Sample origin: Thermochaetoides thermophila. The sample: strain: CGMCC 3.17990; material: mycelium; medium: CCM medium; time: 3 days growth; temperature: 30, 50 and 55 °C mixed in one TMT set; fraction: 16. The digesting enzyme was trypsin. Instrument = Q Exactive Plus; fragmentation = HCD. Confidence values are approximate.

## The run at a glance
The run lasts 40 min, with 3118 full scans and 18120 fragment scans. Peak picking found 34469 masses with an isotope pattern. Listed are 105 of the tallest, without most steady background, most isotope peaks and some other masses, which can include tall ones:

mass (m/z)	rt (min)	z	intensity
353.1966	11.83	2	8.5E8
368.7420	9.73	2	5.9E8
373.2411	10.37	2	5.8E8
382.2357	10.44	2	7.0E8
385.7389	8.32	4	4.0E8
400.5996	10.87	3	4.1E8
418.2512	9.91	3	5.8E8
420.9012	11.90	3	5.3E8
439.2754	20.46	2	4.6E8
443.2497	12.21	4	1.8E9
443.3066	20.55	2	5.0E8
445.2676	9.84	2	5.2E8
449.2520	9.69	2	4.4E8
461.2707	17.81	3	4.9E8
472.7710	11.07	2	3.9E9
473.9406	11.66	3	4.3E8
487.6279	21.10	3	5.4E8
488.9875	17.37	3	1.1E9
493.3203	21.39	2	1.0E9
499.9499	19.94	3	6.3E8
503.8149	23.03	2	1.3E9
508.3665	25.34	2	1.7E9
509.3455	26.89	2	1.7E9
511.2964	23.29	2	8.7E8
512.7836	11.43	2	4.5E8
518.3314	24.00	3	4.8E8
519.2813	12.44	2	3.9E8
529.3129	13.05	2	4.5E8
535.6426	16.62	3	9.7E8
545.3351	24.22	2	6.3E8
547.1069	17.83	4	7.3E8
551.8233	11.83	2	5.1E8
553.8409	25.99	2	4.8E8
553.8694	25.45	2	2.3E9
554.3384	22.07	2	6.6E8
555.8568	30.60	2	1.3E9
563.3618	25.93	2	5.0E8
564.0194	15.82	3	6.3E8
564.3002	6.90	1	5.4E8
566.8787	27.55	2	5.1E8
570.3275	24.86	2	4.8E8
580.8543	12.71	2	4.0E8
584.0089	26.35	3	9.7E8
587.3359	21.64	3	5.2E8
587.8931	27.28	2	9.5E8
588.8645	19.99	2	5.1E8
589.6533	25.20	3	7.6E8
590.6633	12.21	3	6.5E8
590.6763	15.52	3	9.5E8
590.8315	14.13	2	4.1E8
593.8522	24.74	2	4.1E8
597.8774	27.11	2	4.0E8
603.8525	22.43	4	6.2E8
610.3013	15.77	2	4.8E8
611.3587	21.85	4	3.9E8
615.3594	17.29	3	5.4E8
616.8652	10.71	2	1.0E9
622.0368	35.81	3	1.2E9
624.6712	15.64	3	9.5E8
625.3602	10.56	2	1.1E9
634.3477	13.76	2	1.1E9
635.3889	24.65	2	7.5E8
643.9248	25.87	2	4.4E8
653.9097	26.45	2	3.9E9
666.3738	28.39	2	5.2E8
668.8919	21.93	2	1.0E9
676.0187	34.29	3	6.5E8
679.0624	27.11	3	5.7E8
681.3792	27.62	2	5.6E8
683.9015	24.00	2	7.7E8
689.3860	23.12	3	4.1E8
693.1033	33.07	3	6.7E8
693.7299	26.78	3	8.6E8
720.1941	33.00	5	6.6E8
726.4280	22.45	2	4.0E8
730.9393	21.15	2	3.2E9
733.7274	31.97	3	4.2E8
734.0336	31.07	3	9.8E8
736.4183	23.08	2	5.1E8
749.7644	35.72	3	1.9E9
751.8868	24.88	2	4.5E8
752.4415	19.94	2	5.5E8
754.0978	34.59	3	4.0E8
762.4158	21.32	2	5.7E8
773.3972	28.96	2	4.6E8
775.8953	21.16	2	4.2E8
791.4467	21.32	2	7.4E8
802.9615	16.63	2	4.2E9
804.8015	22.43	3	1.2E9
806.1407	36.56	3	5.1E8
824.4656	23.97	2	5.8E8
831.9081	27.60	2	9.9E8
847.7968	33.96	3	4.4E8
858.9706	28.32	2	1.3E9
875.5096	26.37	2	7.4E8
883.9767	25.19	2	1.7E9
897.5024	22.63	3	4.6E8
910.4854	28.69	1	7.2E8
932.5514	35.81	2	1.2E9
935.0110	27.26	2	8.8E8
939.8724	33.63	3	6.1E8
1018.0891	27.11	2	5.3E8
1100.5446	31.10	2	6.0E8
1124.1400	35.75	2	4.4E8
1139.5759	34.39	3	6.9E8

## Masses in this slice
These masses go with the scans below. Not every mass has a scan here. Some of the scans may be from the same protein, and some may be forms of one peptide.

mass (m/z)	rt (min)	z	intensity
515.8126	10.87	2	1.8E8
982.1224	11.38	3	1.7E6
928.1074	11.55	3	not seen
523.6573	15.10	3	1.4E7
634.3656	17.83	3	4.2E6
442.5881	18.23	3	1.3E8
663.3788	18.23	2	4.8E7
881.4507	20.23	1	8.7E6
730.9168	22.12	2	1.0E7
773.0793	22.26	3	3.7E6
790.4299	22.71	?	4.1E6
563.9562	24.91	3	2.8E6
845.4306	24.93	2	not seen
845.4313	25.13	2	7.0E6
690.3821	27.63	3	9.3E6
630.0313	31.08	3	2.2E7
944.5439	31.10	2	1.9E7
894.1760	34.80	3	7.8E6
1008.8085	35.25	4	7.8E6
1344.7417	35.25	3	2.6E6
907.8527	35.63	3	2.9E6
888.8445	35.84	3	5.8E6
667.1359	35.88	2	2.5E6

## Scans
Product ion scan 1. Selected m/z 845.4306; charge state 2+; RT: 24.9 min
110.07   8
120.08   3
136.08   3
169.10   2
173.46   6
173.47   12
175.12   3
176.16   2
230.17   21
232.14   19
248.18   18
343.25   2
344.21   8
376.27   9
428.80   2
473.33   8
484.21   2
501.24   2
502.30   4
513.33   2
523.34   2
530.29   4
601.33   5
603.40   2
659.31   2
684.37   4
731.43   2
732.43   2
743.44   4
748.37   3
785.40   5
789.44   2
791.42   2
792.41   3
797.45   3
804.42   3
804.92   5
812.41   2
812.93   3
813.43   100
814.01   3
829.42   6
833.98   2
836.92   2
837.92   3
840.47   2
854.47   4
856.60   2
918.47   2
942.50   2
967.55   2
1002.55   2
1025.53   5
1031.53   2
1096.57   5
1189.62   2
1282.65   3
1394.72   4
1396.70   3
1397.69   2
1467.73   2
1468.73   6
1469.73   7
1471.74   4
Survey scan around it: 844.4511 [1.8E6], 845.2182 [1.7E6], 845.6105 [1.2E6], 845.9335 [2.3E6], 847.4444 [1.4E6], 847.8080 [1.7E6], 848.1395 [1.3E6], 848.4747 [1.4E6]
First choice: [+229.1629]-NWAM[+15.9949]IGLGTGPN[+0.9840]GR
Confidence in the match: very high, 98%
Also possible: nothing close
Fragment annotation: 175.12 is y1, 230.17 is whole tag, 232.14 is y2, 344.21 is b1, 484.21 is y5-NH3, 501.24 is y5, 502.30 is a2, 530.29 is b2, 601.33 is b3, 659.31 is y7, 684.37 is b4-CH4SO, 748.37 is b4, 797.45 is b5-CH4SO, 813.43 is prec-CH4SO++, 829.42 is y9, 836.92 is prec-NH3++, 854.47 is b6-CH4SO, 918.47 is b6, 942.50 is y10, 1025.53 is y11-CH4SO, 1096.57 is y12-CH4SO, 1189.62 is b9, 1282.65 is y13-CH4SO, 1394.72 is b12-CH4SO

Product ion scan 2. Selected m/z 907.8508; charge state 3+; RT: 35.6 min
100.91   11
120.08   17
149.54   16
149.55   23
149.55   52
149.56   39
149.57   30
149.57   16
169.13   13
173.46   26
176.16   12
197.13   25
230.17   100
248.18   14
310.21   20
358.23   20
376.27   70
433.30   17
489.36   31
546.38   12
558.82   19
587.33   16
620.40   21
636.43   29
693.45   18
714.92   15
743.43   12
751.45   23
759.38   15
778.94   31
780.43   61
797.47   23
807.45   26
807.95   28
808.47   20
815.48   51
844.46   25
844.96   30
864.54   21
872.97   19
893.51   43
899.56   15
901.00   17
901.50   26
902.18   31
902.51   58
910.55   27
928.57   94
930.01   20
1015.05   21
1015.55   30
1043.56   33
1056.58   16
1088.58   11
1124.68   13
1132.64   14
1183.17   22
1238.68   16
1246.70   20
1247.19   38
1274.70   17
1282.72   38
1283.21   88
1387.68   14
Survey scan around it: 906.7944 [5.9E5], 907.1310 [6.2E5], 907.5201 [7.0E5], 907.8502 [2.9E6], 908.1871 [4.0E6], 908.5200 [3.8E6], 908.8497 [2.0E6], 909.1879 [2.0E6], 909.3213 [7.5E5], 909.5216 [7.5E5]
First choice: [+229.1629]-QTGNEK[+229.1629]PTLEM[+57.0215]LLDFLK[+229.1629]
Confidence in the match: low, 40%
Also possible: [+229.1629]-QTGNEK[+229.1629]PTLE[+57.0215]MLLDFLK[+229.1629] (very low, 30%)
The site of the modification is ambiguous.
Fragment annotation (first sequence): 120.08 is F immonium, 230.17 is whole tag, 358.23 is b1, 376.27 is y1, 489.36 is y2, 558.82 is b6++, 636.43 is y3, 751.45 is y4, 759.38 is b5, 778.94 is b10++, 864.54 is y5, 872.97 is b11++, 902.18 is prec-NH3+++, 902.51 is prec-NH3+++ isotope, 1043.56 is b14++

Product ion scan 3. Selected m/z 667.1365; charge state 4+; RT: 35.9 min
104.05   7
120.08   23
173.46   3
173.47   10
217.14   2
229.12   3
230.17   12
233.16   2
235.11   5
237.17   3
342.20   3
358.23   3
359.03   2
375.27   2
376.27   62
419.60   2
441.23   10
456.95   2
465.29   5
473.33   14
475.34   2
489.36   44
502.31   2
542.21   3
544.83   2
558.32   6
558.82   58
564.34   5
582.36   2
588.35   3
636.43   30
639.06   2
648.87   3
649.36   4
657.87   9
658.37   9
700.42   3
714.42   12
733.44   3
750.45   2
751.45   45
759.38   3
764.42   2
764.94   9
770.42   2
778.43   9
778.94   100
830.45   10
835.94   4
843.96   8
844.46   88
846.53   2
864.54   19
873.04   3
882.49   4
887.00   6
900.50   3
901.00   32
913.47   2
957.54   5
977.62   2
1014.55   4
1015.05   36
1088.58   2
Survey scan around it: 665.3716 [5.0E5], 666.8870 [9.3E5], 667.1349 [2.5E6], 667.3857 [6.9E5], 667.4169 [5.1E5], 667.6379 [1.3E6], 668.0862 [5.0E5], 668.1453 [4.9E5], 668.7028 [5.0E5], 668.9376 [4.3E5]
First choice: [+229.1629]-QTGNEK[+229.1629]PTLEMLLDFLK[+229.1629] as its M+1 isotope
Confidence in the match: very high, 99%
Also possible: nothing close
Fragment annotation: 104.05 is M immonium, 120.08 is F immonium, 229.12 is internal LD, 230.17 is whole tag, 342.20 is internal LLD, 358.23 is b1, 376.27 is y1, 441.23 is internal PTLE, 489.36 is y2, 558.82 is b6++, 636.43 is y3, 648.87 is b8-H2O++, 649.36 is b8-NH3++, 657.87 is b8++, 658.37 is internal GNEK[+229.1629], 714.42 is b9++, 733.44 is y4-H2O, 751.45 is y4, 759.38 is b5, 770.42 is b10-NH3++, 778.94 is b10++, 835.94 is b11-NH3++, 844.46 is b11++, 846.53 is y5-H2O, 864.54 is y5, 901.00 is b12++, 957.54 is b13++, 977.62 is y6, 1015.05 is b14++, 1088.58 is b15++

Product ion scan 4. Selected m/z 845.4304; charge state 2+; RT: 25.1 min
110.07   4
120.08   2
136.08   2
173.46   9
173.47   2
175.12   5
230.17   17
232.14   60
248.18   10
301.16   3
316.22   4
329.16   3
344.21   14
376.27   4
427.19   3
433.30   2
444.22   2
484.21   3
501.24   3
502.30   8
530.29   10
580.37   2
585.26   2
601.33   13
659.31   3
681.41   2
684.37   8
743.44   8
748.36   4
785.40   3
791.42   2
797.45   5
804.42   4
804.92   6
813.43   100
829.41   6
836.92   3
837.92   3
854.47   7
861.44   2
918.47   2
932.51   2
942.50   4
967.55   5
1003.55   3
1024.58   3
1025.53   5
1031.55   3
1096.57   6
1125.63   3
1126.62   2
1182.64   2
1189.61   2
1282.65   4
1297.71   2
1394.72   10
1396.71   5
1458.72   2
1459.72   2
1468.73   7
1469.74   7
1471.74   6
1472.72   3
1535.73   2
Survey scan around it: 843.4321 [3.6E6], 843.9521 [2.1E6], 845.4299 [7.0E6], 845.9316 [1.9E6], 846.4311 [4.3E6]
Same precursor as scan 1 and at about the same time. The peaks in common include scan 1's b6, b9, y1, y2, y5, y7, y9 and y10.
First choice: [+229.1629]-NWAM[+15.9949]IGLGTGPN[+0.9840]GR
Confidence in the match: very high, 99%
Also possible: nothing close
Fragment annotation: 175.12 is y1, 230.17 is whole tag, 232.14 is y2, 316.22 is a1, 329.16 is y3-H2O, 344.21 is b1, 427.19 is y4-NH3, 444.22 is y4, 484.21 is y5-NH3, 501.24 is y5, 502.30 is a2, 530.29 is b2, 585.26 is y6-NH3, 601.33 is b3, 659.31 is y7, 684.37 is b4-CH4SO, 748.36 is b4, 797.45 is b5-CH4SO, 813.43 is prec-CH4SO++, 829.41 is y9, 836.92 is prec-NH3++, 854.47 is b6-CH4SO, 861.44 is b5, 918.47 is b6, 942.50 is y10, 967.55 is b7-CH4SO, 1024.58 is b8-CH4SO, 1025.53 is y11-CH4SO, 1031.55 is b7, 1096.57 is y12-CH4SO, 1125.63 is b9-CH4SO, 1182.64 is b10-CH4SO, 1189.61 is b9, 1282.65 is y13-CH4SO, 1394.72 is b12-CH4SO, 1458.72 is b12, 1459.72 is b12 isotope

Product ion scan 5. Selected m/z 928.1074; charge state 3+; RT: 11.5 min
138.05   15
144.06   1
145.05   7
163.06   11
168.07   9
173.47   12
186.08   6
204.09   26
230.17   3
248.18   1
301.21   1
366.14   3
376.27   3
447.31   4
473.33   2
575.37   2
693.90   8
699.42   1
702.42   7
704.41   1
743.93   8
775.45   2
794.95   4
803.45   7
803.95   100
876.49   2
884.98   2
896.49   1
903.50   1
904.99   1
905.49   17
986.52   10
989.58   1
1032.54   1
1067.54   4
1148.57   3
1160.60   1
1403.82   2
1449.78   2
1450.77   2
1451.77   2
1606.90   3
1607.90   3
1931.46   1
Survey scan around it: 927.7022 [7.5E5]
First choice: [+229.1629]-AN[+1378.4757]LTAEQAK[+229.1629]
Confidence in the match: high, 90%
Also possible: nothing close
Fragment annotation: 138.05 is ox HexNAc fragment, 144.06 is ox HexNAc fragment, 168.07 is ox HexNAc-2H2O, 186.08 is ox HexNAc-H2O, 204.09 is ox HexNAc, 230.17 is whole tag, 301.21 is b1, 366.14 is ox HexHexNAc, 376.27 is y1, 447.31 is y2, 575.37 is y3, 702.42 is Y0++, 704.41 is y4, 775.45 is y5, 803.95 is Y1++, 876.49 is y6, 905.49 is Y2++, 986.52 is Y3++, 989.58 is y7, 1067.54 is Y4++, 1148.57 is Y5++, 1403.82 is Y0, 1606.90 is Y1, 1607.90 is Y1 isotope

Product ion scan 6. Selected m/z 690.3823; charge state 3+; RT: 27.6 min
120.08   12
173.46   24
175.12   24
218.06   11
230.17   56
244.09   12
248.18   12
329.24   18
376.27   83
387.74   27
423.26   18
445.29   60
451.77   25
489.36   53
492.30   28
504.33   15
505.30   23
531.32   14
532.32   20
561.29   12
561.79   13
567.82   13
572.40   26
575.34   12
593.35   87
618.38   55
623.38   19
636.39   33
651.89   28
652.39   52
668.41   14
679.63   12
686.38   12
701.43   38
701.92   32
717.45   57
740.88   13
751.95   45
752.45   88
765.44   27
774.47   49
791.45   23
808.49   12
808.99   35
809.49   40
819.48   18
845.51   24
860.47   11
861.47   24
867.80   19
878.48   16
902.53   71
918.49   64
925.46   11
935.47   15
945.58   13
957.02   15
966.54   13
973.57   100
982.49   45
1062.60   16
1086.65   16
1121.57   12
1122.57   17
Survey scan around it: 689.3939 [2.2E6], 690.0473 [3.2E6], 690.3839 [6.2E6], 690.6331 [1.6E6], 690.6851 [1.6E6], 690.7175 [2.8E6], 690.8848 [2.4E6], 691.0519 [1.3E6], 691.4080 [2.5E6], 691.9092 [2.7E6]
First choice: [+229.1629]-QFLVGAGAIGC[+57.0215]EM[+15.9949]LK[+229.1629] as its M+1 isotope
Confidence in the match: very high, 99%
Also possible: nothing close
Fragment annotation: 120.08 is F immonium, 230.17 is whole tag, 376.27 is y1, 489.36 is y2, 505.30 is b2, 572.40 is y3-CH4SO, 618.38 is b3, 636.39 is y3, 701.43 is y4-CH4SO, 717.45 is b4, 765.44 is y4, 774.47 is b5, 845.51 is b6, 861.47 is y5-CH4SO, 902.53 is b7, 918.49 is y6-CH4SO, 925.46 is y5, 945.58 is a8, 973.57 is b8, 982.49 is y6, 1086.65 is b9

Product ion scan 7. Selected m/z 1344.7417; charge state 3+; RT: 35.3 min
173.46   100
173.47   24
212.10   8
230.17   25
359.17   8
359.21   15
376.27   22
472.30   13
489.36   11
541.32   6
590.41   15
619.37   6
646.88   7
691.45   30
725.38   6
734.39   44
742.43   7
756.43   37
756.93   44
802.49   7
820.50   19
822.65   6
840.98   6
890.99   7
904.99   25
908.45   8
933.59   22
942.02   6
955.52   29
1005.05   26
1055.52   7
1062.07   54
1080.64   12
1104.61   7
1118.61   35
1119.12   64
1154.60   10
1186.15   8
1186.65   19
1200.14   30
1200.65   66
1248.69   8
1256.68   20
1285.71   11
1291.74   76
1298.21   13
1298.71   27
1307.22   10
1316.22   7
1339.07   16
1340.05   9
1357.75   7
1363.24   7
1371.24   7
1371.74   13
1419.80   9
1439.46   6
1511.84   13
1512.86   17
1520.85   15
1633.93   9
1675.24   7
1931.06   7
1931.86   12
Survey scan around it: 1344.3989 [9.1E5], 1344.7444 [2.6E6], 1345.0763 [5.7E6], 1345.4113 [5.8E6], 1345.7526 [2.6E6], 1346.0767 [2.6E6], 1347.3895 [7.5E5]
First choice: [+229.1629]-ELFDSSFVK[+229.1629]PAETVNLYLTQPNFLETTLK[+229.1629]
Confidence in the match: very high, 99%
Also possible: nothing close
Fragment annotation: 212.10 is internal PN, 230.17 is whole tag, 359.17 is internal PNF, 359.21 is b1, 376.27 is y1, 472.30 is b2, 489.36 is y2, 590.41 is y3, 619.37 is b3, 691.45 is y4, 734.39 is b4, 756.43 is b9++, 756.93 is b9++ isotope, 802.49 is y5-H2O, 820.50 is y5, 904.99 is b12++, 908.45 is b6, 933.59 is y6, 955.52 is b13++, 1005.05 is b14++, 1055.52 is b7, 1062.07 is b15++, 1080.64 is y7, 1118.61 is b16++, 1119.12 is b16++ isotope, 1154.60 is b8, 1200.14 is b17++, 1200.65 is b17++ isotope, 1256.68 is b18++, 1291.74 is y9, 1298.21 is b19-H2O++, 1298.71 is b19-NH3++, 1307.22 is b19++, 1339.07 is prec-NH3+++, 1371.24 is b20++, 1371.74 is b20++ isotope, 1419.80 is y10, 1511.84 is b9, 1512.86 is b9 isotope, 1520.85 is y11, 1633.93 is y12

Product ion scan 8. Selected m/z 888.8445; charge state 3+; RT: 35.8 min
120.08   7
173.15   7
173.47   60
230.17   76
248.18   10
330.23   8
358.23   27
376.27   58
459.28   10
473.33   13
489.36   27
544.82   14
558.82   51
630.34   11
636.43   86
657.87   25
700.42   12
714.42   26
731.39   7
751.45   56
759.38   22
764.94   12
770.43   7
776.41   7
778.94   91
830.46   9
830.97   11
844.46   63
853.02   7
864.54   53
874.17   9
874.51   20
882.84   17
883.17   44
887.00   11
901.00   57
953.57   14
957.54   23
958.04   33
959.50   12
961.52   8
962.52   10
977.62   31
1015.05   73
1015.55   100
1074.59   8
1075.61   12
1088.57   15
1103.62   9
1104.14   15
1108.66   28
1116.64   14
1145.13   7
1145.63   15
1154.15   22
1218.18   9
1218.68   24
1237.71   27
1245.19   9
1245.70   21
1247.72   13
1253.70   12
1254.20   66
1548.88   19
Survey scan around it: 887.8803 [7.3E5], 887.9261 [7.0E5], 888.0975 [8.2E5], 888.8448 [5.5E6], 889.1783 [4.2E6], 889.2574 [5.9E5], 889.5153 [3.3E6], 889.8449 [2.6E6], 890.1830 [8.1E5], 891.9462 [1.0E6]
First choice: [+229.1629]-QTGNEK[+229.1629]PTLEMLLDFLK[+229.1629]
Confidence in the match: very high, 99%
Also possible: nothing close
Fragment annotation: 120.08 is F immonium, 230.17 is whole tag, 330.23 is a1, 358.23 is b1, 376.27 is y1, 459.28 is b2, 489.36 is y2, 558.82 is b6++, 630.34 is b4, 636.43 is y3, 657.87 is b8++, 714.42 is b9++, 731.39 is a5, 751.45 is y4, 759.38 is b5, 770.43 is b10-NH3++, 778.94 is b10++, 844.46 is b11++, 864.54 is y5, 882.84 is prec-H2O+++, 883.17 is prec-NH3+++, 901.00 is b12++, 953.57 is y12++, 957.54 is b13++, 958.04 is b13++ isotope, 977.62 is y6, 1015.05 is b14++, 1015.55 is b14++ isotope, 1103.62 is y15++, 1108.66 is y7, 1116.64 is b6, 1145.13 is b16++, 1145.63 is y16-NH3++, 1154.15 is y16++, 1237.71 is y8, 1548.88 is y11

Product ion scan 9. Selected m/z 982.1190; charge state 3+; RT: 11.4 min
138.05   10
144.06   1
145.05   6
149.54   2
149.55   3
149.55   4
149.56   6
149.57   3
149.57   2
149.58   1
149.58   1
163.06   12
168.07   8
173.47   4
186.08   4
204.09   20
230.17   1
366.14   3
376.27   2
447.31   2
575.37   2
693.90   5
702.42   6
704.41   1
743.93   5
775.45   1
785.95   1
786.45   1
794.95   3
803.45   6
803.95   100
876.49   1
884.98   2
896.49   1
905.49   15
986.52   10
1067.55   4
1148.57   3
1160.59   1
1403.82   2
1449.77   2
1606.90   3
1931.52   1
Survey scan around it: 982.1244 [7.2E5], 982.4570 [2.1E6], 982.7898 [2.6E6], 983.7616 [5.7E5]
First choice: [+229.1629]-AN[+1540.5285]LTAEQAK[+229.1629]
Confidence in the match: high, 90%
Also possible: nothing close
Fragment annotation: 138.05 is ox HexNAc fragment, 144.06 is ox HexNAc fragment, 168.07 is ox HexNAc-2H2O, 186.08 is ox HexNAc-H2O, 204.09 is ox HexNAc, 230.17 is whole tag, 366.14 is ox HexHexNAc, 376.27 is y1, 447.31 is y2, 575.37 is y3, 702.42 is Y0++, 704.41 is y4, 775.45 is y5, 803.95 is Y1++, 876.49 is y6, 905.49 is Y2++, 986.52 is Y3++, 1067.55 is Y4++, 1148.57 is Y5++, 1403.82 is Y0, 1606.90 is Y1

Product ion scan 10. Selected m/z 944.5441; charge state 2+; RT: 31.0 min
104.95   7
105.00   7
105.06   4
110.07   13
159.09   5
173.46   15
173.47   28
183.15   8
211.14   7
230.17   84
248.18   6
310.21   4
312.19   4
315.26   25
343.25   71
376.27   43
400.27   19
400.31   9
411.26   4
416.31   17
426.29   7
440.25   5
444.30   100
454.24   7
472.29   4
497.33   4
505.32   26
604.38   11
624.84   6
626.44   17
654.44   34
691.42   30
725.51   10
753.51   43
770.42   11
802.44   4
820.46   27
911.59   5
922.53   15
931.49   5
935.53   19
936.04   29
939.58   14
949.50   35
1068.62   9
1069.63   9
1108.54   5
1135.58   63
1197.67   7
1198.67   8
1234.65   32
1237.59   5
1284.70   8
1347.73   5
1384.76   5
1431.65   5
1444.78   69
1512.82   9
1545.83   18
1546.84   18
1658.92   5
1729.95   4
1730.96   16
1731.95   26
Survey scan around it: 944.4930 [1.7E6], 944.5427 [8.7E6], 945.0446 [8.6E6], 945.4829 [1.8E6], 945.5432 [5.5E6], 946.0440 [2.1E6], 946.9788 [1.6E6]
First choice: [+229.1629]-LTPIVWEESVEK[+229.1629]
Confidence in the match: very high, 99%
Also possible: nothing close
Fragment annotation: 159.09 is W immonium, 183.15 is internal PI-CO, 211.14 is internal PI, 230.17 is whole tag, 310.21 is internal PIV, 312.19 is internal TPI, 315.26 is a1, 343.25 is b1, 376.27 is y1, 411.26 is internal TPIV, 416.31 is a2, 426.29 is b2-H2O, 444.30 is b2, 505.32 is y2, 604.38 is y3, 626.44 is a4, 654.44 is b4, 691.42 is y4, 725.51 is a5, 753.51 is b5, 802.44 is y5-H2O, 820.46 is y5, 911.59 is a6, 931.49 is y6-H2O, 935.53 is prec-H2O++, 936.04 is prec-H2O++ isotope, 939.58 is b6, 949.50 is y6, 1068.62 is b7, 1069.63 is b7 isotope, 1135.58 is y7, 1197.67 is b8, 1198.67 is b8 isotope, 1234.65 is y8, 1284.70 is b9, 1347.73 is y9, 1444.78 is y10, 1512.82 is b11, 1545.83 is y11, 1546.84 is y11 isotope

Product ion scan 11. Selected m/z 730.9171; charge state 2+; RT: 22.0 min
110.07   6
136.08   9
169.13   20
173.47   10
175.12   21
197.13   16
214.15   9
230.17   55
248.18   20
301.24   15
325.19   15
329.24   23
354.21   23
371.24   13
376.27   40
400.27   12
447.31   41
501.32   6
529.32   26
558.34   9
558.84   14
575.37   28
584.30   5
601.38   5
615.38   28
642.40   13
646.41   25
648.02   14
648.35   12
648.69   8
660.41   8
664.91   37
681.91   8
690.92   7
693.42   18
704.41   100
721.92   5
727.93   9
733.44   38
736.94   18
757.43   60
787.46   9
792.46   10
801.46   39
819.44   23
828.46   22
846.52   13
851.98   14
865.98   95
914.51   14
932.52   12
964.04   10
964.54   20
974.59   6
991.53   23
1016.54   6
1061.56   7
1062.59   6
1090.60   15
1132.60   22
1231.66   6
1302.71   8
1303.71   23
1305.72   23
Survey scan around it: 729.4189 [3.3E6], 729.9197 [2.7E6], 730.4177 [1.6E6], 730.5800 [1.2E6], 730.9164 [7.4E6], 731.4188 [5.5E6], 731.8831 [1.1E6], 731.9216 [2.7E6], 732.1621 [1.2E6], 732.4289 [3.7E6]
First choice: [+229.1629]-VAELN[+0.9840]AYVPVR
Confidence in the match: very high, 99%
Also possible: nothing close
Fragment annotation: 136.08 is Y immonium, 175.12 is y1, 230.17 is whole tag, 301.24 is a1, 329.24 is b1, 354.21 is y3-NH3, 371.24 is y3, 400.27 is b2, 501.32 is a3, 529.32 is b3, 642.40 is b4, 704.41 is y6, 721.92 is prec-H2O++, 757.43 is b5, 819.44 is y7, 828.46 is b6, 932.52 is y8, 991.53 is b7, 1061.56 is y9, 1090.60 is b8, 1132.60 is y10

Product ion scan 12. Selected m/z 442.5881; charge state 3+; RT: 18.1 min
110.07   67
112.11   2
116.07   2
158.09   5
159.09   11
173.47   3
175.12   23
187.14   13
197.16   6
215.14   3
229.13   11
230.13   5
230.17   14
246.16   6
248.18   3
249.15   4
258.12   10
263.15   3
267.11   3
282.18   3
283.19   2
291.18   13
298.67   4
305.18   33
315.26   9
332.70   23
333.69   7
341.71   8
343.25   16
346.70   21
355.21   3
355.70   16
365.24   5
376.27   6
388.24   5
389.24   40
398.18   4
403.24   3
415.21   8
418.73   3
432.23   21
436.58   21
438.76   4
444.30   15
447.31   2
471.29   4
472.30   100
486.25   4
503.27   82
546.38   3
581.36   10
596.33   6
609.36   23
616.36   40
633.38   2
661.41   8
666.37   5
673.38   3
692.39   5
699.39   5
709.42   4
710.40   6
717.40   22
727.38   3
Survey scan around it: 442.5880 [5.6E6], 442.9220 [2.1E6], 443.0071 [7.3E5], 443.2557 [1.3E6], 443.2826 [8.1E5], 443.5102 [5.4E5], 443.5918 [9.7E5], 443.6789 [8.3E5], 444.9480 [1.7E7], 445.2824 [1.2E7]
First choice: [+229.1629]-IEHTIAWAR
Confidence in the match: very high, 99%
Also possible: nothing close
Fragment annotation: 110.07 is H immonium, 158.09 is y1-NH3, 159.09 is W immonium, 175.12 is y1, 187.14 is internal TI-CO, 215.14 is internal TI, 229.13 is y2-NH3, 230.13 is internal AW-CO, 230.17 is whole tag, 246.16 is y2, 258.12 is internal AW, 267.11 is internal EH, 305.18 is b3++, 315.26 is a1, 343.25 is b1, 346.70 is b4-H2O++, 355.70 is b4++, 403.24 is b5-H2O++, 415.21 is y3-NH3, 418.73 is y7-H2O++, 432.23 is y3, 436.58 is prec-H2O+++, 438.76 is b6-H2O++, 444.30 is a2, 472.30 is b2, 486.25 is y4-NH3, 503.27 is y4, 581.36 is a3, 609.36 is b3, 616.36 is y5, 692.39 is b4-H2O, 699.39 is y6-H2O, 710.40 is b4, 717.40 is y6

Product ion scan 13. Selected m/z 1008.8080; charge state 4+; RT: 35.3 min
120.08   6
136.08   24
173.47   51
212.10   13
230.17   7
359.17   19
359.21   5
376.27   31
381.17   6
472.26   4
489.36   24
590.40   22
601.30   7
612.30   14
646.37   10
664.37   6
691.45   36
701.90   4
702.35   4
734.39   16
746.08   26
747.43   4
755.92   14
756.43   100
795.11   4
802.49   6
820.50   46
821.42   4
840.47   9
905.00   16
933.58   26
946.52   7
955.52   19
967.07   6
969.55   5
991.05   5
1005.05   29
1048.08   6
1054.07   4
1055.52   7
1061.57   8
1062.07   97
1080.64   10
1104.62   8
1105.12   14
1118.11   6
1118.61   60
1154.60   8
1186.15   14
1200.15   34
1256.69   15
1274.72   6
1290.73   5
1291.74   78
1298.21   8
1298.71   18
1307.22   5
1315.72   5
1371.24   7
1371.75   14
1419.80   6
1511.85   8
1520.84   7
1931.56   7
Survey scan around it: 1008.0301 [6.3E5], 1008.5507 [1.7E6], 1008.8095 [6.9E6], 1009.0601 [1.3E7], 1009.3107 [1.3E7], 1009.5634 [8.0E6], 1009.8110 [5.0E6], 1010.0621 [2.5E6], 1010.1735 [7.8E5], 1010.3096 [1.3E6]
The same neutral mass as scan 7, at another charge and at about the same time. Recurring here: scan 7's y3, y4, y5, y6, y7, y9, y10 and y11.
First choice: [+229.1629]-ELFDSSFVK[+229.1629]PAETVNLYLTQPNFLETTLK[+229.1629]
Confidence in the match: very high, 99%
Also possible: nothing close
Fragment annotation: 120.08 is F immonium, 136.08 is Y immonium, 212.10 is internal PN, 230.17 is whole tag, 359.17 is internal PNF, 359.21 is b1, 376.27 is y1, 472.26 is internal PNFL, 489.36 is y2, 590.40 is y3, 601.30 is internal PNFLE, 612.30 is internal PAETVN, 646.37 is y9++, 691.45 is y4, 702.35 is internal PNFLET, 734.39 is b4, 747.43 is b9-H2O++, 756.43 is b9++, 802.49 is y5-H2O, 820.50 is y5, 821.42 is b5, 840.47 is b11++, 905.00 is b12++, 933.58 is y6, 946.52 is b13-H2O++, 955.52 is b13++, 1005.05 is b14++, 1055.52 is b7, 1062.07 is b15++, 1080.64 is y7, 1118.61 is b16++, 1154.60 is b8, 1200.15 is b17++, 1256.69 is b18++, 1274.72 is y9-NH3, 1291.74 is y9, 1298.21 is b19-H2O++, 1298.71 is b19-H2O++ isotope, 1307.22 is b19++, 1371.24 is b20++, 1371.75 is b20++ isotope, 1419.80 is y10, 1511.85 is b9, 1520.84 is y11

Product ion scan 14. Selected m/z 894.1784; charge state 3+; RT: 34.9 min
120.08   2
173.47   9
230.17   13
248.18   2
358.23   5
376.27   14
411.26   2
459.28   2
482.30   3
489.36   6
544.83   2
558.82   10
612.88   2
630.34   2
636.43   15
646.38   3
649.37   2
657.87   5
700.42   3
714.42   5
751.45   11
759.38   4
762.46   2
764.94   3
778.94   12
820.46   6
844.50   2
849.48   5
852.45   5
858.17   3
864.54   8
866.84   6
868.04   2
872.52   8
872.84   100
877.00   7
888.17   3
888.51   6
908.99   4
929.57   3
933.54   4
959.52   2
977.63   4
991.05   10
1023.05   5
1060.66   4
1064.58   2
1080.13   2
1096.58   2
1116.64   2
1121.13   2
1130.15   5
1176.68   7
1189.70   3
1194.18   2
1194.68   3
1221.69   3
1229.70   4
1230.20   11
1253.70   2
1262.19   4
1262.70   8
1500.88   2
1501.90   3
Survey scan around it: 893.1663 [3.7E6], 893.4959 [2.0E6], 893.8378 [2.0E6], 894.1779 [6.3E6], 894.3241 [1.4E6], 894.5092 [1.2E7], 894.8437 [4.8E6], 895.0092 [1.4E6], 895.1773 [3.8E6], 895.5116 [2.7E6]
Against scan 8, this peptide measures about 16.00 Da heavier. Recurring here: that scan's b9++, b10++, y1, y2, y3, y4, y5 and y6. Shifted by that mass, divided by the ion's charge: scan 8's b11++ to 852.45, b12++ to 908.99, b14++ to 1023.05, y8 to 1253.70.
First choice: [+229.1629]-QTGNEK[+229.1629]PTLEM[+15.9949]LLDFLK[+229.1629]
Confidence in the match: very high, 99%
Also possible: nothing close
Fragment annotation: 120.08 is F immonium, 230.17 is whole tag, 358.23 is b1, 376.27 is y1, 459.28 is b2, 489.36 is y2, 558.82 is b6++, 630.34 is b4, 636.43 is y3, 657.87 is b8++, 714.42 is b9++, 751.45 is y4, 759.38 is b5, 778.94 is b10++, 852.45 is b11++, 864.54 is y5, 872.84 is prec-CH4SO+++, 888.17 is prec-H2O+++, 888.51 is prec-NH3+++, 908.99 is b12++, 977.63 is y6, 1023.05 is b14++, 1060.66 is y7-CH4SO, 1096.58 is b15++, 1116.64 is b6, 1189.70 is y8-CH4SO, 1253.70 is y8, 1500.88 is y11-CH4SO

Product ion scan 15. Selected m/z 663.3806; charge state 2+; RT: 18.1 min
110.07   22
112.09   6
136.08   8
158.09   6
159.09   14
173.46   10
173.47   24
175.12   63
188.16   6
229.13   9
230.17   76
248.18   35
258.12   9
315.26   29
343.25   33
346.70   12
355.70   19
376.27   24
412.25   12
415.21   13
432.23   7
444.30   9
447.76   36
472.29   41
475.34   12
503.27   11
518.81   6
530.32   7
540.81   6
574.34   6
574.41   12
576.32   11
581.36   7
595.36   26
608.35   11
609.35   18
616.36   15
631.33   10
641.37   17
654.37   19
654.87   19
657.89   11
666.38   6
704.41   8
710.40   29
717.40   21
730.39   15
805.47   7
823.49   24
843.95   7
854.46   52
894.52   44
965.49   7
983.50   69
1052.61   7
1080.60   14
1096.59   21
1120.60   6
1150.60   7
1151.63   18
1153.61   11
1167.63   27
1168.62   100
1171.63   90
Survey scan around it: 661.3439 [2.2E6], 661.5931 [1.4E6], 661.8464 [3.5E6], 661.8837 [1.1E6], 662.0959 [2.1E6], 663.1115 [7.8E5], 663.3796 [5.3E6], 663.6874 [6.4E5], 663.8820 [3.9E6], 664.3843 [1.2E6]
Same neutral mass as scan 12, at another charge and at about the same time. The peaks in common include that scan's b3, b4, b4++, y1, y3, y4, y5 and y6.
First choice: [+229.1629]-IEHTIAWAR
Confidence in the match: very high, 99%
Also possible: nothing close
Fragment annotation: 110.07 is H immonium, 112.09 is R-NH3 immonium, 158.09 is y1-NH3, 159.09 is W immonium, 175.12 is y1, 229.13 is y2-NH3, 230.17 is whole tag, 258.12 is internal AW, 315.26 is a1, 343.25 is b1, 346.70 is b4-H2O++, 355.70 is b4++, 412.25 is b5++, 415.21 is y3-NH3, 432.23 is y3, 444.30 is a2, 447.76 is b6++, 472.29 is b2, 503.27 is y4, 540.81 is b7++, 576.32 is b8++, 581.36 is a3, 609.35 is b3, 616.36 is y5, 654.37 is prec-H2O++, 654.87 is prec-NH3++, 710.40 is b4, 717.40 is y6, 805.47 is b5-H2O, 823.49 is b5, 854.46 is y7, 894.52 is b6, 965.49 is y8-H2O, 983.50 is y8, 1052.61 is a7, 1080.60 is b7

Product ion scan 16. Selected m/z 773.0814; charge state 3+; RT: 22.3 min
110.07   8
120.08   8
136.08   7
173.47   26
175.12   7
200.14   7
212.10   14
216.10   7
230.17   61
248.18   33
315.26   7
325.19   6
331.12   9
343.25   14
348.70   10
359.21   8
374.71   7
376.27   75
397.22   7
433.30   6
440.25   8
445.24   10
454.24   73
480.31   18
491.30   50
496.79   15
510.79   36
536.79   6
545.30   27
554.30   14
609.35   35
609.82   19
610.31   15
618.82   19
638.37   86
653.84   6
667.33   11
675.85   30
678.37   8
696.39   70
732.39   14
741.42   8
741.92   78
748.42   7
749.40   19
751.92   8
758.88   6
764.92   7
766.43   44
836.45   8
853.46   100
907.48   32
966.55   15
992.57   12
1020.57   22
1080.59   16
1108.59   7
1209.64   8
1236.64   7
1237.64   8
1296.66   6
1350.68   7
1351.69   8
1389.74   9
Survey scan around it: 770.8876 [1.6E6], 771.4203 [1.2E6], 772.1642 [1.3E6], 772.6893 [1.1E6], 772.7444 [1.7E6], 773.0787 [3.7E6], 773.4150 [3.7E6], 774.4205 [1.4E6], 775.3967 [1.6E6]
First choice: [+229.1629]-IHESPNLSENLSQFDK[+229.1629] as its M+1 isotope
Confidence in the match: very high, 99%
Also possible: nothing close
Fragment annotation: 110.07 is H immonium, 120.08 is F immonium, 212.10 is internal PN, 216.10 is internal SQ, 230.17 is whole tag, 315.26 is a1, 325.19 is internal PNL, 331.12 is internal SEN, 343.25 is b1, 348.70 is b4++, 374.71 is y4-H2O++, 376.27 is y1, 397.22 is b5++, 445.24 is b6-H2O++, 454.24 is b6++, 480.31 is b2, 491.30 is y2, 510.79 is b7++, 545.30 is b8-H2O++, 554.30 is b8++, 609.35 is b3, 609.82 is b9-H2O++, 610.31 is b9-NH3++, 618.82 is b9++, 638.37 is y3, 667.33 is b10-NH3++, 675.85 is b10++, 678.37 is b4-H2O, 696.39 is b4, 732.39 is b11++, 748.42 is y4-H2O, 749.40 is y4-NH3, 766.43 is y4, 853.46 is y5, 907.48 is b6, 966.55 is y6, 992.57 is a7, 1020.57 is b7, 1080.59 is y7, 1236.64 is b9, 1237.64 is b9 isotope, 1296.66 is y9, 1350.68 is b10, 1351.69 is b10 isotope

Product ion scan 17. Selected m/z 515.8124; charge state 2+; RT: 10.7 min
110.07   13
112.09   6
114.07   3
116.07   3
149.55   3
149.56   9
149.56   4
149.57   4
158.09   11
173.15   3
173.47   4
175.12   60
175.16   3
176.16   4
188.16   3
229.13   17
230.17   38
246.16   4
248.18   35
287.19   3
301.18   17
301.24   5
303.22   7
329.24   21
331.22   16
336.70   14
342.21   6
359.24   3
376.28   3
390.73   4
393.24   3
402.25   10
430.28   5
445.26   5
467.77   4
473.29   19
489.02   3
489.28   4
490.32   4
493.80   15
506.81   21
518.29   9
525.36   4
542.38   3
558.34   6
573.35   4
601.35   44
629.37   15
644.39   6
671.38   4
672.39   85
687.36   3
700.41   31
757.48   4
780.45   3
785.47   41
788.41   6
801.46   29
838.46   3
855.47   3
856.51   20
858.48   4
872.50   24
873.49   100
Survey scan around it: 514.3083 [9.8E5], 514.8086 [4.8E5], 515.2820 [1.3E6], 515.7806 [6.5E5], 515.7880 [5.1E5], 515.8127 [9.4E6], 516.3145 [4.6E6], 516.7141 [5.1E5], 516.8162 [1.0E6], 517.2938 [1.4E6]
First choice: [+229.1629]-TAAQALAR
Confidence in the match: very high, 99%
Also possible: nothing close
Fragment annotation: 112.09 is R-NH3 immonium, 158.09 is y1-NH3, 175.12 is y1, 229.13 is y2-NH3, 230.17 is whole tag, 246.16 is y2, 303.22 is a1, 331.22 is b1, 342.21 is y3-NH3, 359.24 is y3, 402.25 is b2, 430.28 is y4, 473.29 is b3, 506.81 is prec-H2O++, 558.34 is y5, 573.35 is a4, 601.35 is b4, 629.37 is y6, 644.39 is a5, 672.39 is b5, 700.41 is y7, 785.47 is b6, 856.51 is b7

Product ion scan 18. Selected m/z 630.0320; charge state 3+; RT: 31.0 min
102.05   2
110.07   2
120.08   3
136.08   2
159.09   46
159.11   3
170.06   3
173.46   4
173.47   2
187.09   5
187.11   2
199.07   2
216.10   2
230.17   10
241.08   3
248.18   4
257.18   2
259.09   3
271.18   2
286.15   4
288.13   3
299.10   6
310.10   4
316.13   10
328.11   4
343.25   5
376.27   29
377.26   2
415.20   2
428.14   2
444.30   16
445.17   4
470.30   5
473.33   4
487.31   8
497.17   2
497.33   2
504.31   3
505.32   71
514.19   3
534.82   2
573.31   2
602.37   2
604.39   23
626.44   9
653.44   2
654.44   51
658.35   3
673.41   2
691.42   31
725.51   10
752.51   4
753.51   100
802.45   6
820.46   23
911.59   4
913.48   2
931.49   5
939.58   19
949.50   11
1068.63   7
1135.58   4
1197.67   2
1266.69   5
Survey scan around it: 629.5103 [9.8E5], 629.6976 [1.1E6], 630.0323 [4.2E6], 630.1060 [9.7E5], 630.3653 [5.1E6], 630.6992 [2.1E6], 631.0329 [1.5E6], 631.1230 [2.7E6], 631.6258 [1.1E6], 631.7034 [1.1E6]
The same neutral mass as scan 10, in a different charge state and at about the same time. Shared peaks include scan 10's b8, y1, y2, y3, y4, y5, y6 and y7.
First choice: [+229.1629]-LTPIVWEESVEK[+229.1629]
Confidence in the match: very high, 99%
Also possible: nothing close
Fragment annotation: 102.05 is E immonium, 159.09 is W immonium, 159.11 is internal SV-CO, 187.11 is internal SV, 230.17 is whole tag, 241.08 is internal EE-H2O, 259.09 is internal EE, 286.15 is internal VW, 288.13 is internal WE-CO, 316.13 is internal WE, 343.25 is b1, 376.27 is y1, 415.20 is internal VWE, 444.30 is b2, 445.17 is internal WEE, 487.31 is y2-H2O, 505.32 is y2, 604.39 is y3, 626.44 is a4, 654.44 is b4, 673.41 is y4-H2O, 691.42 is y4, 725.51 is a5, 753.51 is b5, 802.45 is y5-H2O, 820.46 is y5, 911.59 is a6, 931.49 is y6-H2O, 939.58 is b6, 949.50 is y6, 1068.63 is b7, 1135.58 is y7, 1197.67 is b8, 1266.69 is b9-H2O

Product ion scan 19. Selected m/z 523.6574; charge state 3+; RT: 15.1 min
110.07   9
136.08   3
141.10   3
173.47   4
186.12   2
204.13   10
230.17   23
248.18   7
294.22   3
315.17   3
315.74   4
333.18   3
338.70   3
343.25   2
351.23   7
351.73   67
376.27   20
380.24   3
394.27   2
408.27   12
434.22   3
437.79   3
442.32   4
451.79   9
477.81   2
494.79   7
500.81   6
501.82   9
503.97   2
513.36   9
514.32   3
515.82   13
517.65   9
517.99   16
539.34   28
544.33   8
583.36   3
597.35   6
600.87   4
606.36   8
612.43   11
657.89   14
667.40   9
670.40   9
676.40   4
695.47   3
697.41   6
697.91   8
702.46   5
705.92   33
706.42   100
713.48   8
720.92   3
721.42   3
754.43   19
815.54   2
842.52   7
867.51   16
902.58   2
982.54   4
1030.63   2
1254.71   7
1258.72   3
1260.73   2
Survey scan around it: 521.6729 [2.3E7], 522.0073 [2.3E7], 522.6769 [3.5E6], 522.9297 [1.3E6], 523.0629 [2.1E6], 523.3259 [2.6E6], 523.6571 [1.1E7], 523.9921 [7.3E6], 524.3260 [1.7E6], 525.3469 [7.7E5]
First choice: [+229.1629]-K[+229.1629]DISQYK[+229.1629]
Confidence in the match: very high, 99%
Also possible: nothing close
Fragment annotation: 136.08 is Y immonium, 230.17 is whole tag, 294.22 is b1++, 351.73 is b2++, 376.27 is y1, 408.27 is b3++, 451.79 is b4++, 515.82 is b5++, 517.65 is prec-H2O+++, 517.99 is prec-NH3+++, 539.34 is y2, 597.35 is b6++, 667.40 is y3, 702.46 is b2, 754.43 is y4, 815.54 is b3, 867.51 is y5, 902.58 is b4, 982.54 is y6, 1030.63 is b5

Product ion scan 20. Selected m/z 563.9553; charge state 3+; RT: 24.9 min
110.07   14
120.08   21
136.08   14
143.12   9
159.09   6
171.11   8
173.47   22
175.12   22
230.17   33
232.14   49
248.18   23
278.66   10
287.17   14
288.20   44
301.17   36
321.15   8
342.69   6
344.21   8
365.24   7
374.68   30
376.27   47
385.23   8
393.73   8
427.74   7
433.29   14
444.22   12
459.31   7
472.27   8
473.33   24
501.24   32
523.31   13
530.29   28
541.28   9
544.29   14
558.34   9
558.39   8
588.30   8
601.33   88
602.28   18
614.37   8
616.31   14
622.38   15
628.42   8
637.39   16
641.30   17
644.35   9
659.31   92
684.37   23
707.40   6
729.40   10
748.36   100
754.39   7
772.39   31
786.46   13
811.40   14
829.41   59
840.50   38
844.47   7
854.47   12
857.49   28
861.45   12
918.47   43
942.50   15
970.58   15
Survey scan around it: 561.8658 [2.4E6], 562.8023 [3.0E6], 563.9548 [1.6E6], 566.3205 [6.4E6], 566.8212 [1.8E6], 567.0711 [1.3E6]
Same neutral mass as scan 4, in a different charge state and at about the same time. The peaks in common include scan 4's b6, y1, y2, y4, y5, y7, y9 and y10.
First choice: [+229.1629]-NWAM[+15.9949]IGLGTGPN[+0.9840]GR
Confidence in the match: very high, 98%
Also possible: nothing close
Fragment annotation: 143.12 is internal IG-CO, 159.09 is W immonium, 171.11 is internal IG, 175.12 is y1, 230.17 is whole tag, 232.14 is y2, 321.15 is y7-H2O++, 344.21 is b1, 444.22 is y4, 501.24 is y5, 530.29 is b2, 601.33 is b3, 602.28 is y6, 641.30 is y7-H2O, 659.31 is y7, 684.37 is b4-CH4SO, 748.36 is b4, 754.39 is y8-H2O, 772.39 is y8, 811.40 is y9-H2O, 829.41 is y9, 854.47 is b6-CH4SO, 861.45 is b5, 918.47 is b6, 942.50 is y10

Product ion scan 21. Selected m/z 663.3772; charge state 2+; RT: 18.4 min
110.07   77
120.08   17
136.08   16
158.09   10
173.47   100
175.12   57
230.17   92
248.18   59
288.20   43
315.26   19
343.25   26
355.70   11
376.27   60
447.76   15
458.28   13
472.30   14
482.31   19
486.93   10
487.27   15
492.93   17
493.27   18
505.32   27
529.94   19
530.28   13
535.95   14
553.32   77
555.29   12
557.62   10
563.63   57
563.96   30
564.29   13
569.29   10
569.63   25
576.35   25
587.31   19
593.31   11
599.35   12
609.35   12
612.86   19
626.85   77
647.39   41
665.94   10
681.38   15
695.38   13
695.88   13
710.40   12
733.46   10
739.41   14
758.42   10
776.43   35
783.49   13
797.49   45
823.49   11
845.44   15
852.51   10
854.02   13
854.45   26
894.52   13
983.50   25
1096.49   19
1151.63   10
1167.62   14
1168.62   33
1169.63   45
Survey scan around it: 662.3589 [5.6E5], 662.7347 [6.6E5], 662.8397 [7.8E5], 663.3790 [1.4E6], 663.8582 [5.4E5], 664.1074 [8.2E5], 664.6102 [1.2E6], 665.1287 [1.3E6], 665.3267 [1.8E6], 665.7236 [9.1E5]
Same neutral mass as scan 12, at another charge and at about the same time. Recurring here: that scan's b1, b2, b3, b4, b4++ and y1.
First choice: [+229.1629]-IEHTIAWAR
Confidence in the match: very high, 99%
Also possible: nothing close
Fragment annotation: 110.07 is H immonium, 158.09 is y1-NH3, 175.12 is y1, 230.17 is whole tag, 315.26 is a1, 343.25 is b1, 355.70 is b4++, 447.76 is b6++, 472.30 is b2, 609.35 is b3, 710.40 is b4, 823.49 is b5, 854.45 is y7, 894.52 is b6, 983.50 is y8

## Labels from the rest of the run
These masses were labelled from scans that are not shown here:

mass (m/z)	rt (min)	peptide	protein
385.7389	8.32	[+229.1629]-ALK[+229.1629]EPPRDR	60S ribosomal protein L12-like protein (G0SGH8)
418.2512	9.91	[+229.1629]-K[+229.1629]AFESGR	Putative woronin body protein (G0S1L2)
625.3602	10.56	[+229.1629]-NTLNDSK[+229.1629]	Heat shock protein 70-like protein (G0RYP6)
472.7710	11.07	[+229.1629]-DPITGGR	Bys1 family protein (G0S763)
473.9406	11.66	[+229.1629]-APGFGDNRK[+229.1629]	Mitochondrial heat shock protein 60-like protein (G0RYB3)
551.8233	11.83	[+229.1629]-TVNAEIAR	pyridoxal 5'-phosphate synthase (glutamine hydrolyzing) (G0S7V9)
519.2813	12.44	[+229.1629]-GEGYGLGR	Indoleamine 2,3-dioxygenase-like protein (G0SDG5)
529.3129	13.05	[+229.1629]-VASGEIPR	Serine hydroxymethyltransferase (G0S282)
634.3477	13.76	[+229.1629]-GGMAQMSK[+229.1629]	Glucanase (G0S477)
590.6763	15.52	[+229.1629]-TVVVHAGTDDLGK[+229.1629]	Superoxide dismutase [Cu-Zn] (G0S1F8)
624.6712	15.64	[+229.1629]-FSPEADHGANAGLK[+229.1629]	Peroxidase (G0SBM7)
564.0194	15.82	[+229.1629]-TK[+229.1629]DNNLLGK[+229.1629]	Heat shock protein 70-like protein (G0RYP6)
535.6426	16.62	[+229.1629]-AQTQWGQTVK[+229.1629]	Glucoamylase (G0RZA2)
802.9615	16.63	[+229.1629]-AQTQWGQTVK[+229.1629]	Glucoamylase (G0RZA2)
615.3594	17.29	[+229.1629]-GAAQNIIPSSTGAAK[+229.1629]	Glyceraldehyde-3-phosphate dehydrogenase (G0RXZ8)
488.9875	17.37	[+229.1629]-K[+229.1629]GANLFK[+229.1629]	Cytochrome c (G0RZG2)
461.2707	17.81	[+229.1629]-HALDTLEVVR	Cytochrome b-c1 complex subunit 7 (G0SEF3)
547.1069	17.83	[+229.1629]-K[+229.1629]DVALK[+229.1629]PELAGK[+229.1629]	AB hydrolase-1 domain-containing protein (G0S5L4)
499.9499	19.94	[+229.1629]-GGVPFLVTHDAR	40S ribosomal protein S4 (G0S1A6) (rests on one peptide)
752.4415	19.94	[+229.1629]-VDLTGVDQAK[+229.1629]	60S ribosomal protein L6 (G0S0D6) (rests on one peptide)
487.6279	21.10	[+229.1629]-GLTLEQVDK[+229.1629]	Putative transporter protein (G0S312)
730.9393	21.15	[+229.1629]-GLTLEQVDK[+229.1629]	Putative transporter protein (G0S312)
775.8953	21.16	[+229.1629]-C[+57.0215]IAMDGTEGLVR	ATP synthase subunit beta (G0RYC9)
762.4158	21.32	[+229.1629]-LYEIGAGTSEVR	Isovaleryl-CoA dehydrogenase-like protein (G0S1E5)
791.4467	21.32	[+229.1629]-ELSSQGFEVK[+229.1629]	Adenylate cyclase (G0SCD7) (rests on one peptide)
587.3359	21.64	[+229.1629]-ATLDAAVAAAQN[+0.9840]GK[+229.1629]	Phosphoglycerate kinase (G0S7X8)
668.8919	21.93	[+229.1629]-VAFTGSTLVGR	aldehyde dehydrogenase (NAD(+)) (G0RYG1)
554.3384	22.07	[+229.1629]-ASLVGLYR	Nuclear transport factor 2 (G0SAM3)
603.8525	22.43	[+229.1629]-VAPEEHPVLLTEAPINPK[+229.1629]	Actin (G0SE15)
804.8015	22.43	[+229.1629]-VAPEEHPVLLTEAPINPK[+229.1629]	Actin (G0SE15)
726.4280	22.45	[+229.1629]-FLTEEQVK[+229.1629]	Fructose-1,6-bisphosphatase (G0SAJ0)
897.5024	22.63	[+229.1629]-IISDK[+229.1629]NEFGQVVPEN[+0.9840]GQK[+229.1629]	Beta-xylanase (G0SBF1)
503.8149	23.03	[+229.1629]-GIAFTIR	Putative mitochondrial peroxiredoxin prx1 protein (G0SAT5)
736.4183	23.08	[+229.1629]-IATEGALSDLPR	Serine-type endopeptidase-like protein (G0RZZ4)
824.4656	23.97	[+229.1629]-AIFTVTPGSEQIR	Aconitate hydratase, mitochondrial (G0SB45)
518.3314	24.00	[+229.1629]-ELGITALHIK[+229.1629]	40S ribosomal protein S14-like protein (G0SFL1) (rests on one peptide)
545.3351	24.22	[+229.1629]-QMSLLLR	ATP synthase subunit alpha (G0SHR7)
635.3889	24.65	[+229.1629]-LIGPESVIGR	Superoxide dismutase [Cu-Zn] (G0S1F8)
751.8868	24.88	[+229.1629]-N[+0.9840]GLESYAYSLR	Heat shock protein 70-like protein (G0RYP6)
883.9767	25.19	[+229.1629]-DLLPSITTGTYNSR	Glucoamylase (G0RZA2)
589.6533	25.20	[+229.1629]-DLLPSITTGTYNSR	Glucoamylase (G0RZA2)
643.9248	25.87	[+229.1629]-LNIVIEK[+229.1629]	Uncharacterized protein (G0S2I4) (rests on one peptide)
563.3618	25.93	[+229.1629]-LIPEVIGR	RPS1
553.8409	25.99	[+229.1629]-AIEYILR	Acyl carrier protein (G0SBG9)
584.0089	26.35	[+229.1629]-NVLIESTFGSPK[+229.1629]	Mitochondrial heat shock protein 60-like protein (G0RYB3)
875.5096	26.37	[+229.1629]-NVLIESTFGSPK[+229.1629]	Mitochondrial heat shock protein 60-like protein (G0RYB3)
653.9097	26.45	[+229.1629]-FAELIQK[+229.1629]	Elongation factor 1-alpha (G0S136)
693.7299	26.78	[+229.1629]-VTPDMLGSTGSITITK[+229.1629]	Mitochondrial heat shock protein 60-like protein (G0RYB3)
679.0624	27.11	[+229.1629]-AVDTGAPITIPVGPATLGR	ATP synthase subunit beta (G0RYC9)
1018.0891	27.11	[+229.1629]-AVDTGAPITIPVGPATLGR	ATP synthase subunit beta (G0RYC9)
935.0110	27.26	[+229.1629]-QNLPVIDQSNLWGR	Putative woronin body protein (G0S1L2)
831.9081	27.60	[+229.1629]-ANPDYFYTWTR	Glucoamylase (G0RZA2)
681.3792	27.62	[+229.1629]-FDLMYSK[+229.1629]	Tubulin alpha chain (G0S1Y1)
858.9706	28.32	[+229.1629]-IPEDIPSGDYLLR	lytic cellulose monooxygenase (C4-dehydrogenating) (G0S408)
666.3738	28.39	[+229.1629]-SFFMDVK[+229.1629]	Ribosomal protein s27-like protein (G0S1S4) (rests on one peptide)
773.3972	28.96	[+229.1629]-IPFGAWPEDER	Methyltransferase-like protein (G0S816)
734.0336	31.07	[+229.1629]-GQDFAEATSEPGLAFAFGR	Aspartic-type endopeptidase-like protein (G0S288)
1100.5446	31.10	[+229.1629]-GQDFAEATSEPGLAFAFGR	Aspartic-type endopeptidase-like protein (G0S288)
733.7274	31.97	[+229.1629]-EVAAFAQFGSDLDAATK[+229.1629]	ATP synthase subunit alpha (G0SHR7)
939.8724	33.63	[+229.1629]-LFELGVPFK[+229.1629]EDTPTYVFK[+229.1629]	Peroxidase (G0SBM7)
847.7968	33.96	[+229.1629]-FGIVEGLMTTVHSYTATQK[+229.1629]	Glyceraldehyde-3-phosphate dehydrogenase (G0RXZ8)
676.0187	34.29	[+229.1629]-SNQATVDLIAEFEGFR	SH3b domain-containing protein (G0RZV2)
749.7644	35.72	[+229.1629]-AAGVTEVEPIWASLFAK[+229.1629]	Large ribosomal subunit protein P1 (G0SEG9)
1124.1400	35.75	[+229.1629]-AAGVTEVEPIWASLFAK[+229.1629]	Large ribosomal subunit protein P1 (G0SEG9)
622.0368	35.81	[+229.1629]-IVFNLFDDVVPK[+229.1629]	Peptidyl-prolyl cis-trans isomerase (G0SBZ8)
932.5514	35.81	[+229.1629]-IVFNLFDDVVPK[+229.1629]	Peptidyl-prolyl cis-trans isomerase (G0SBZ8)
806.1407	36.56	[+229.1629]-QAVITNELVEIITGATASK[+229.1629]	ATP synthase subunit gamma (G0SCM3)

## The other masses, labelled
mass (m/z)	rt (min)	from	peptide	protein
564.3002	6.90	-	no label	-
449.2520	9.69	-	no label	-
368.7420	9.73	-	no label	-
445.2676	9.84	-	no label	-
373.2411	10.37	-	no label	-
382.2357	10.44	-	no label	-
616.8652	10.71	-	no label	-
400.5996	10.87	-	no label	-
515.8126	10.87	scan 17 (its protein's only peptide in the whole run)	[+229.1629]-TAAQALAR	UNC-45/Cro1/She4 central domain-containing protein (G0RXV7) (rests on one peptide)
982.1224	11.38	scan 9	[+229.1629]-AN[+1540.5285]LTAEQAK[+229.1629]	Beta-hexosaminidase (G0SCL8)
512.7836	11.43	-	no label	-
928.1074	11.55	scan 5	[+229.1629]-AN[+1378.4757]LTAEQAK[+229.1629]	Beta-hexosaminidase (G0SCL8)
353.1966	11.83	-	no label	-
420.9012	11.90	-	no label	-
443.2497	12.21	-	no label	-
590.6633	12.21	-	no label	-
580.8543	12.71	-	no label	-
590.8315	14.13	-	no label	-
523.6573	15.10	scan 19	[+229.1629]-K[+229.1629]DISQYK[+229.1629]	peptidylprolyl isomerase (G0S447)
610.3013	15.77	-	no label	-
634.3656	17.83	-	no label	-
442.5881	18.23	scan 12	[+229.1629]-IEHTIAWAR	peptidylprolyl isomerase (G0S447)
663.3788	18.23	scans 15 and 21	[+229.1629]-IEHTIAWAR	peptidylprolyl isomerase (G0S447)
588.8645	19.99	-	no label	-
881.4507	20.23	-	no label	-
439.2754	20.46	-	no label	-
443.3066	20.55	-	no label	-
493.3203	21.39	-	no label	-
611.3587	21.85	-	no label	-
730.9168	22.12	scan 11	[+229.1629]-VAELN[+0.9840]AYVPVR	peptidylprolyl isomerase (G0S447)
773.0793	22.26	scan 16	[+229.1629]-IHESPNLSENLSQFDK[+229.1629] as its M+1 isotope	peptidylprolyl isomerase (G0S447)
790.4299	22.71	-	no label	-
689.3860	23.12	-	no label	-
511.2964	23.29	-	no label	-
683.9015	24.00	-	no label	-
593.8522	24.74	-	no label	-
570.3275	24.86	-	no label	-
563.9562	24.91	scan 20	[+229.1629]-NWAM[+15.9949]IGLGTGPN[+0.9840]GR	peptidylprolyl isomerase (G0S447)
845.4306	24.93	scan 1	[+229.1629]-NWAM[+15.9949]IGLGTGPN[+0.9840]GR	peptidylprolyl isomerase (G0S447)
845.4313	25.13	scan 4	[+229.1629]-NWAM[+15.9949]IGLGTGPN[+0.9840]GR	peptidylprolyl isomerase (G0S447)
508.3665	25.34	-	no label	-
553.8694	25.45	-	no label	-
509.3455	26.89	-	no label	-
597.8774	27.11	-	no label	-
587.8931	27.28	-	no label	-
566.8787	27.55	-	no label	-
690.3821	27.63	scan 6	[+229.1629]-QFLVGAGAIGC[+57.0215]EM[+15.9949]LK[+229.1629] as its M+1 isotope	peptidylprolyl isomerase (G0S447)
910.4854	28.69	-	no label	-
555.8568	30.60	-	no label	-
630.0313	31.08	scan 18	[+229.1629]-LTPIVWEESVEK[+229.1629]	Beta-hexosaminidase (G0SCL8)
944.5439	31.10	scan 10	[+229.1629]-LTPIVWEESVEK[+229.1629]	Beta-hexosaminidase (G0SCL8)
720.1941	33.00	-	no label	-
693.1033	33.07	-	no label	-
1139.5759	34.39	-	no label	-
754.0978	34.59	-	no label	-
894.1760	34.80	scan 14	[+229.1629]-QTGNEK[+229.1629]PTLEM[+15.9949]LLDFLK[+229.1629]	peptidylprolyl isomerase (G0S447)
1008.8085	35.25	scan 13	[+229.1629]-ELFDSSFVK[+229.1629]PAETVNLYLTQPNFLETTLK[+229.1629]	peptidylprolyl isomerase (G0S447)
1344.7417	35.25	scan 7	[+229.1629]-ELFDSSFVK[+229.1629]PAETVNLYLTQPNFLETTLK[+229.1629]	peptidylprolyl isomerase (G0S447)
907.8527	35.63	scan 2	[+229.1629]-QTGNEK[+229.1629]PTLEM[+57.0215]LLDFLK[+229.1629] (only a guess)	peptidylprolyl isomerase (G0S447), if the peptide is right
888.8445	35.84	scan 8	[+229.1629]-QTGNEK[+229.1629]PTLEMLLDFLK[+229.1629]	peptidylprolyl isomerase (G0S447)
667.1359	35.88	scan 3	[+229.1629]-QTGNEK[+229.1629]PTLEMLLDFLK[+229.1629] as its M+1 isotope	peptidylprolyl isomerase (G0S447)

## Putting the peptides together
- Scans 1, 3, 4, 6, 7, 8, 11, 12, 13, 14, 15, 16, 19, 20 and 21: 8 peptides of peptidylprolyl isomerase (CTHT_0030680, G0S447, Chaetomium thermophilum). These scans cover residues 258-284, 591-619, 763-817 and 1042-1048 of its 1181 residues. Scan 2 may belong here too.
- Scans 5, 9, 10 and 18: 2 peptides of Beta-hexosaminidase (CTHT_0057690, G0SCL8, Chaetomium thermophilum). These scans cover residues 391-402 and 483-491 of its 582 residues.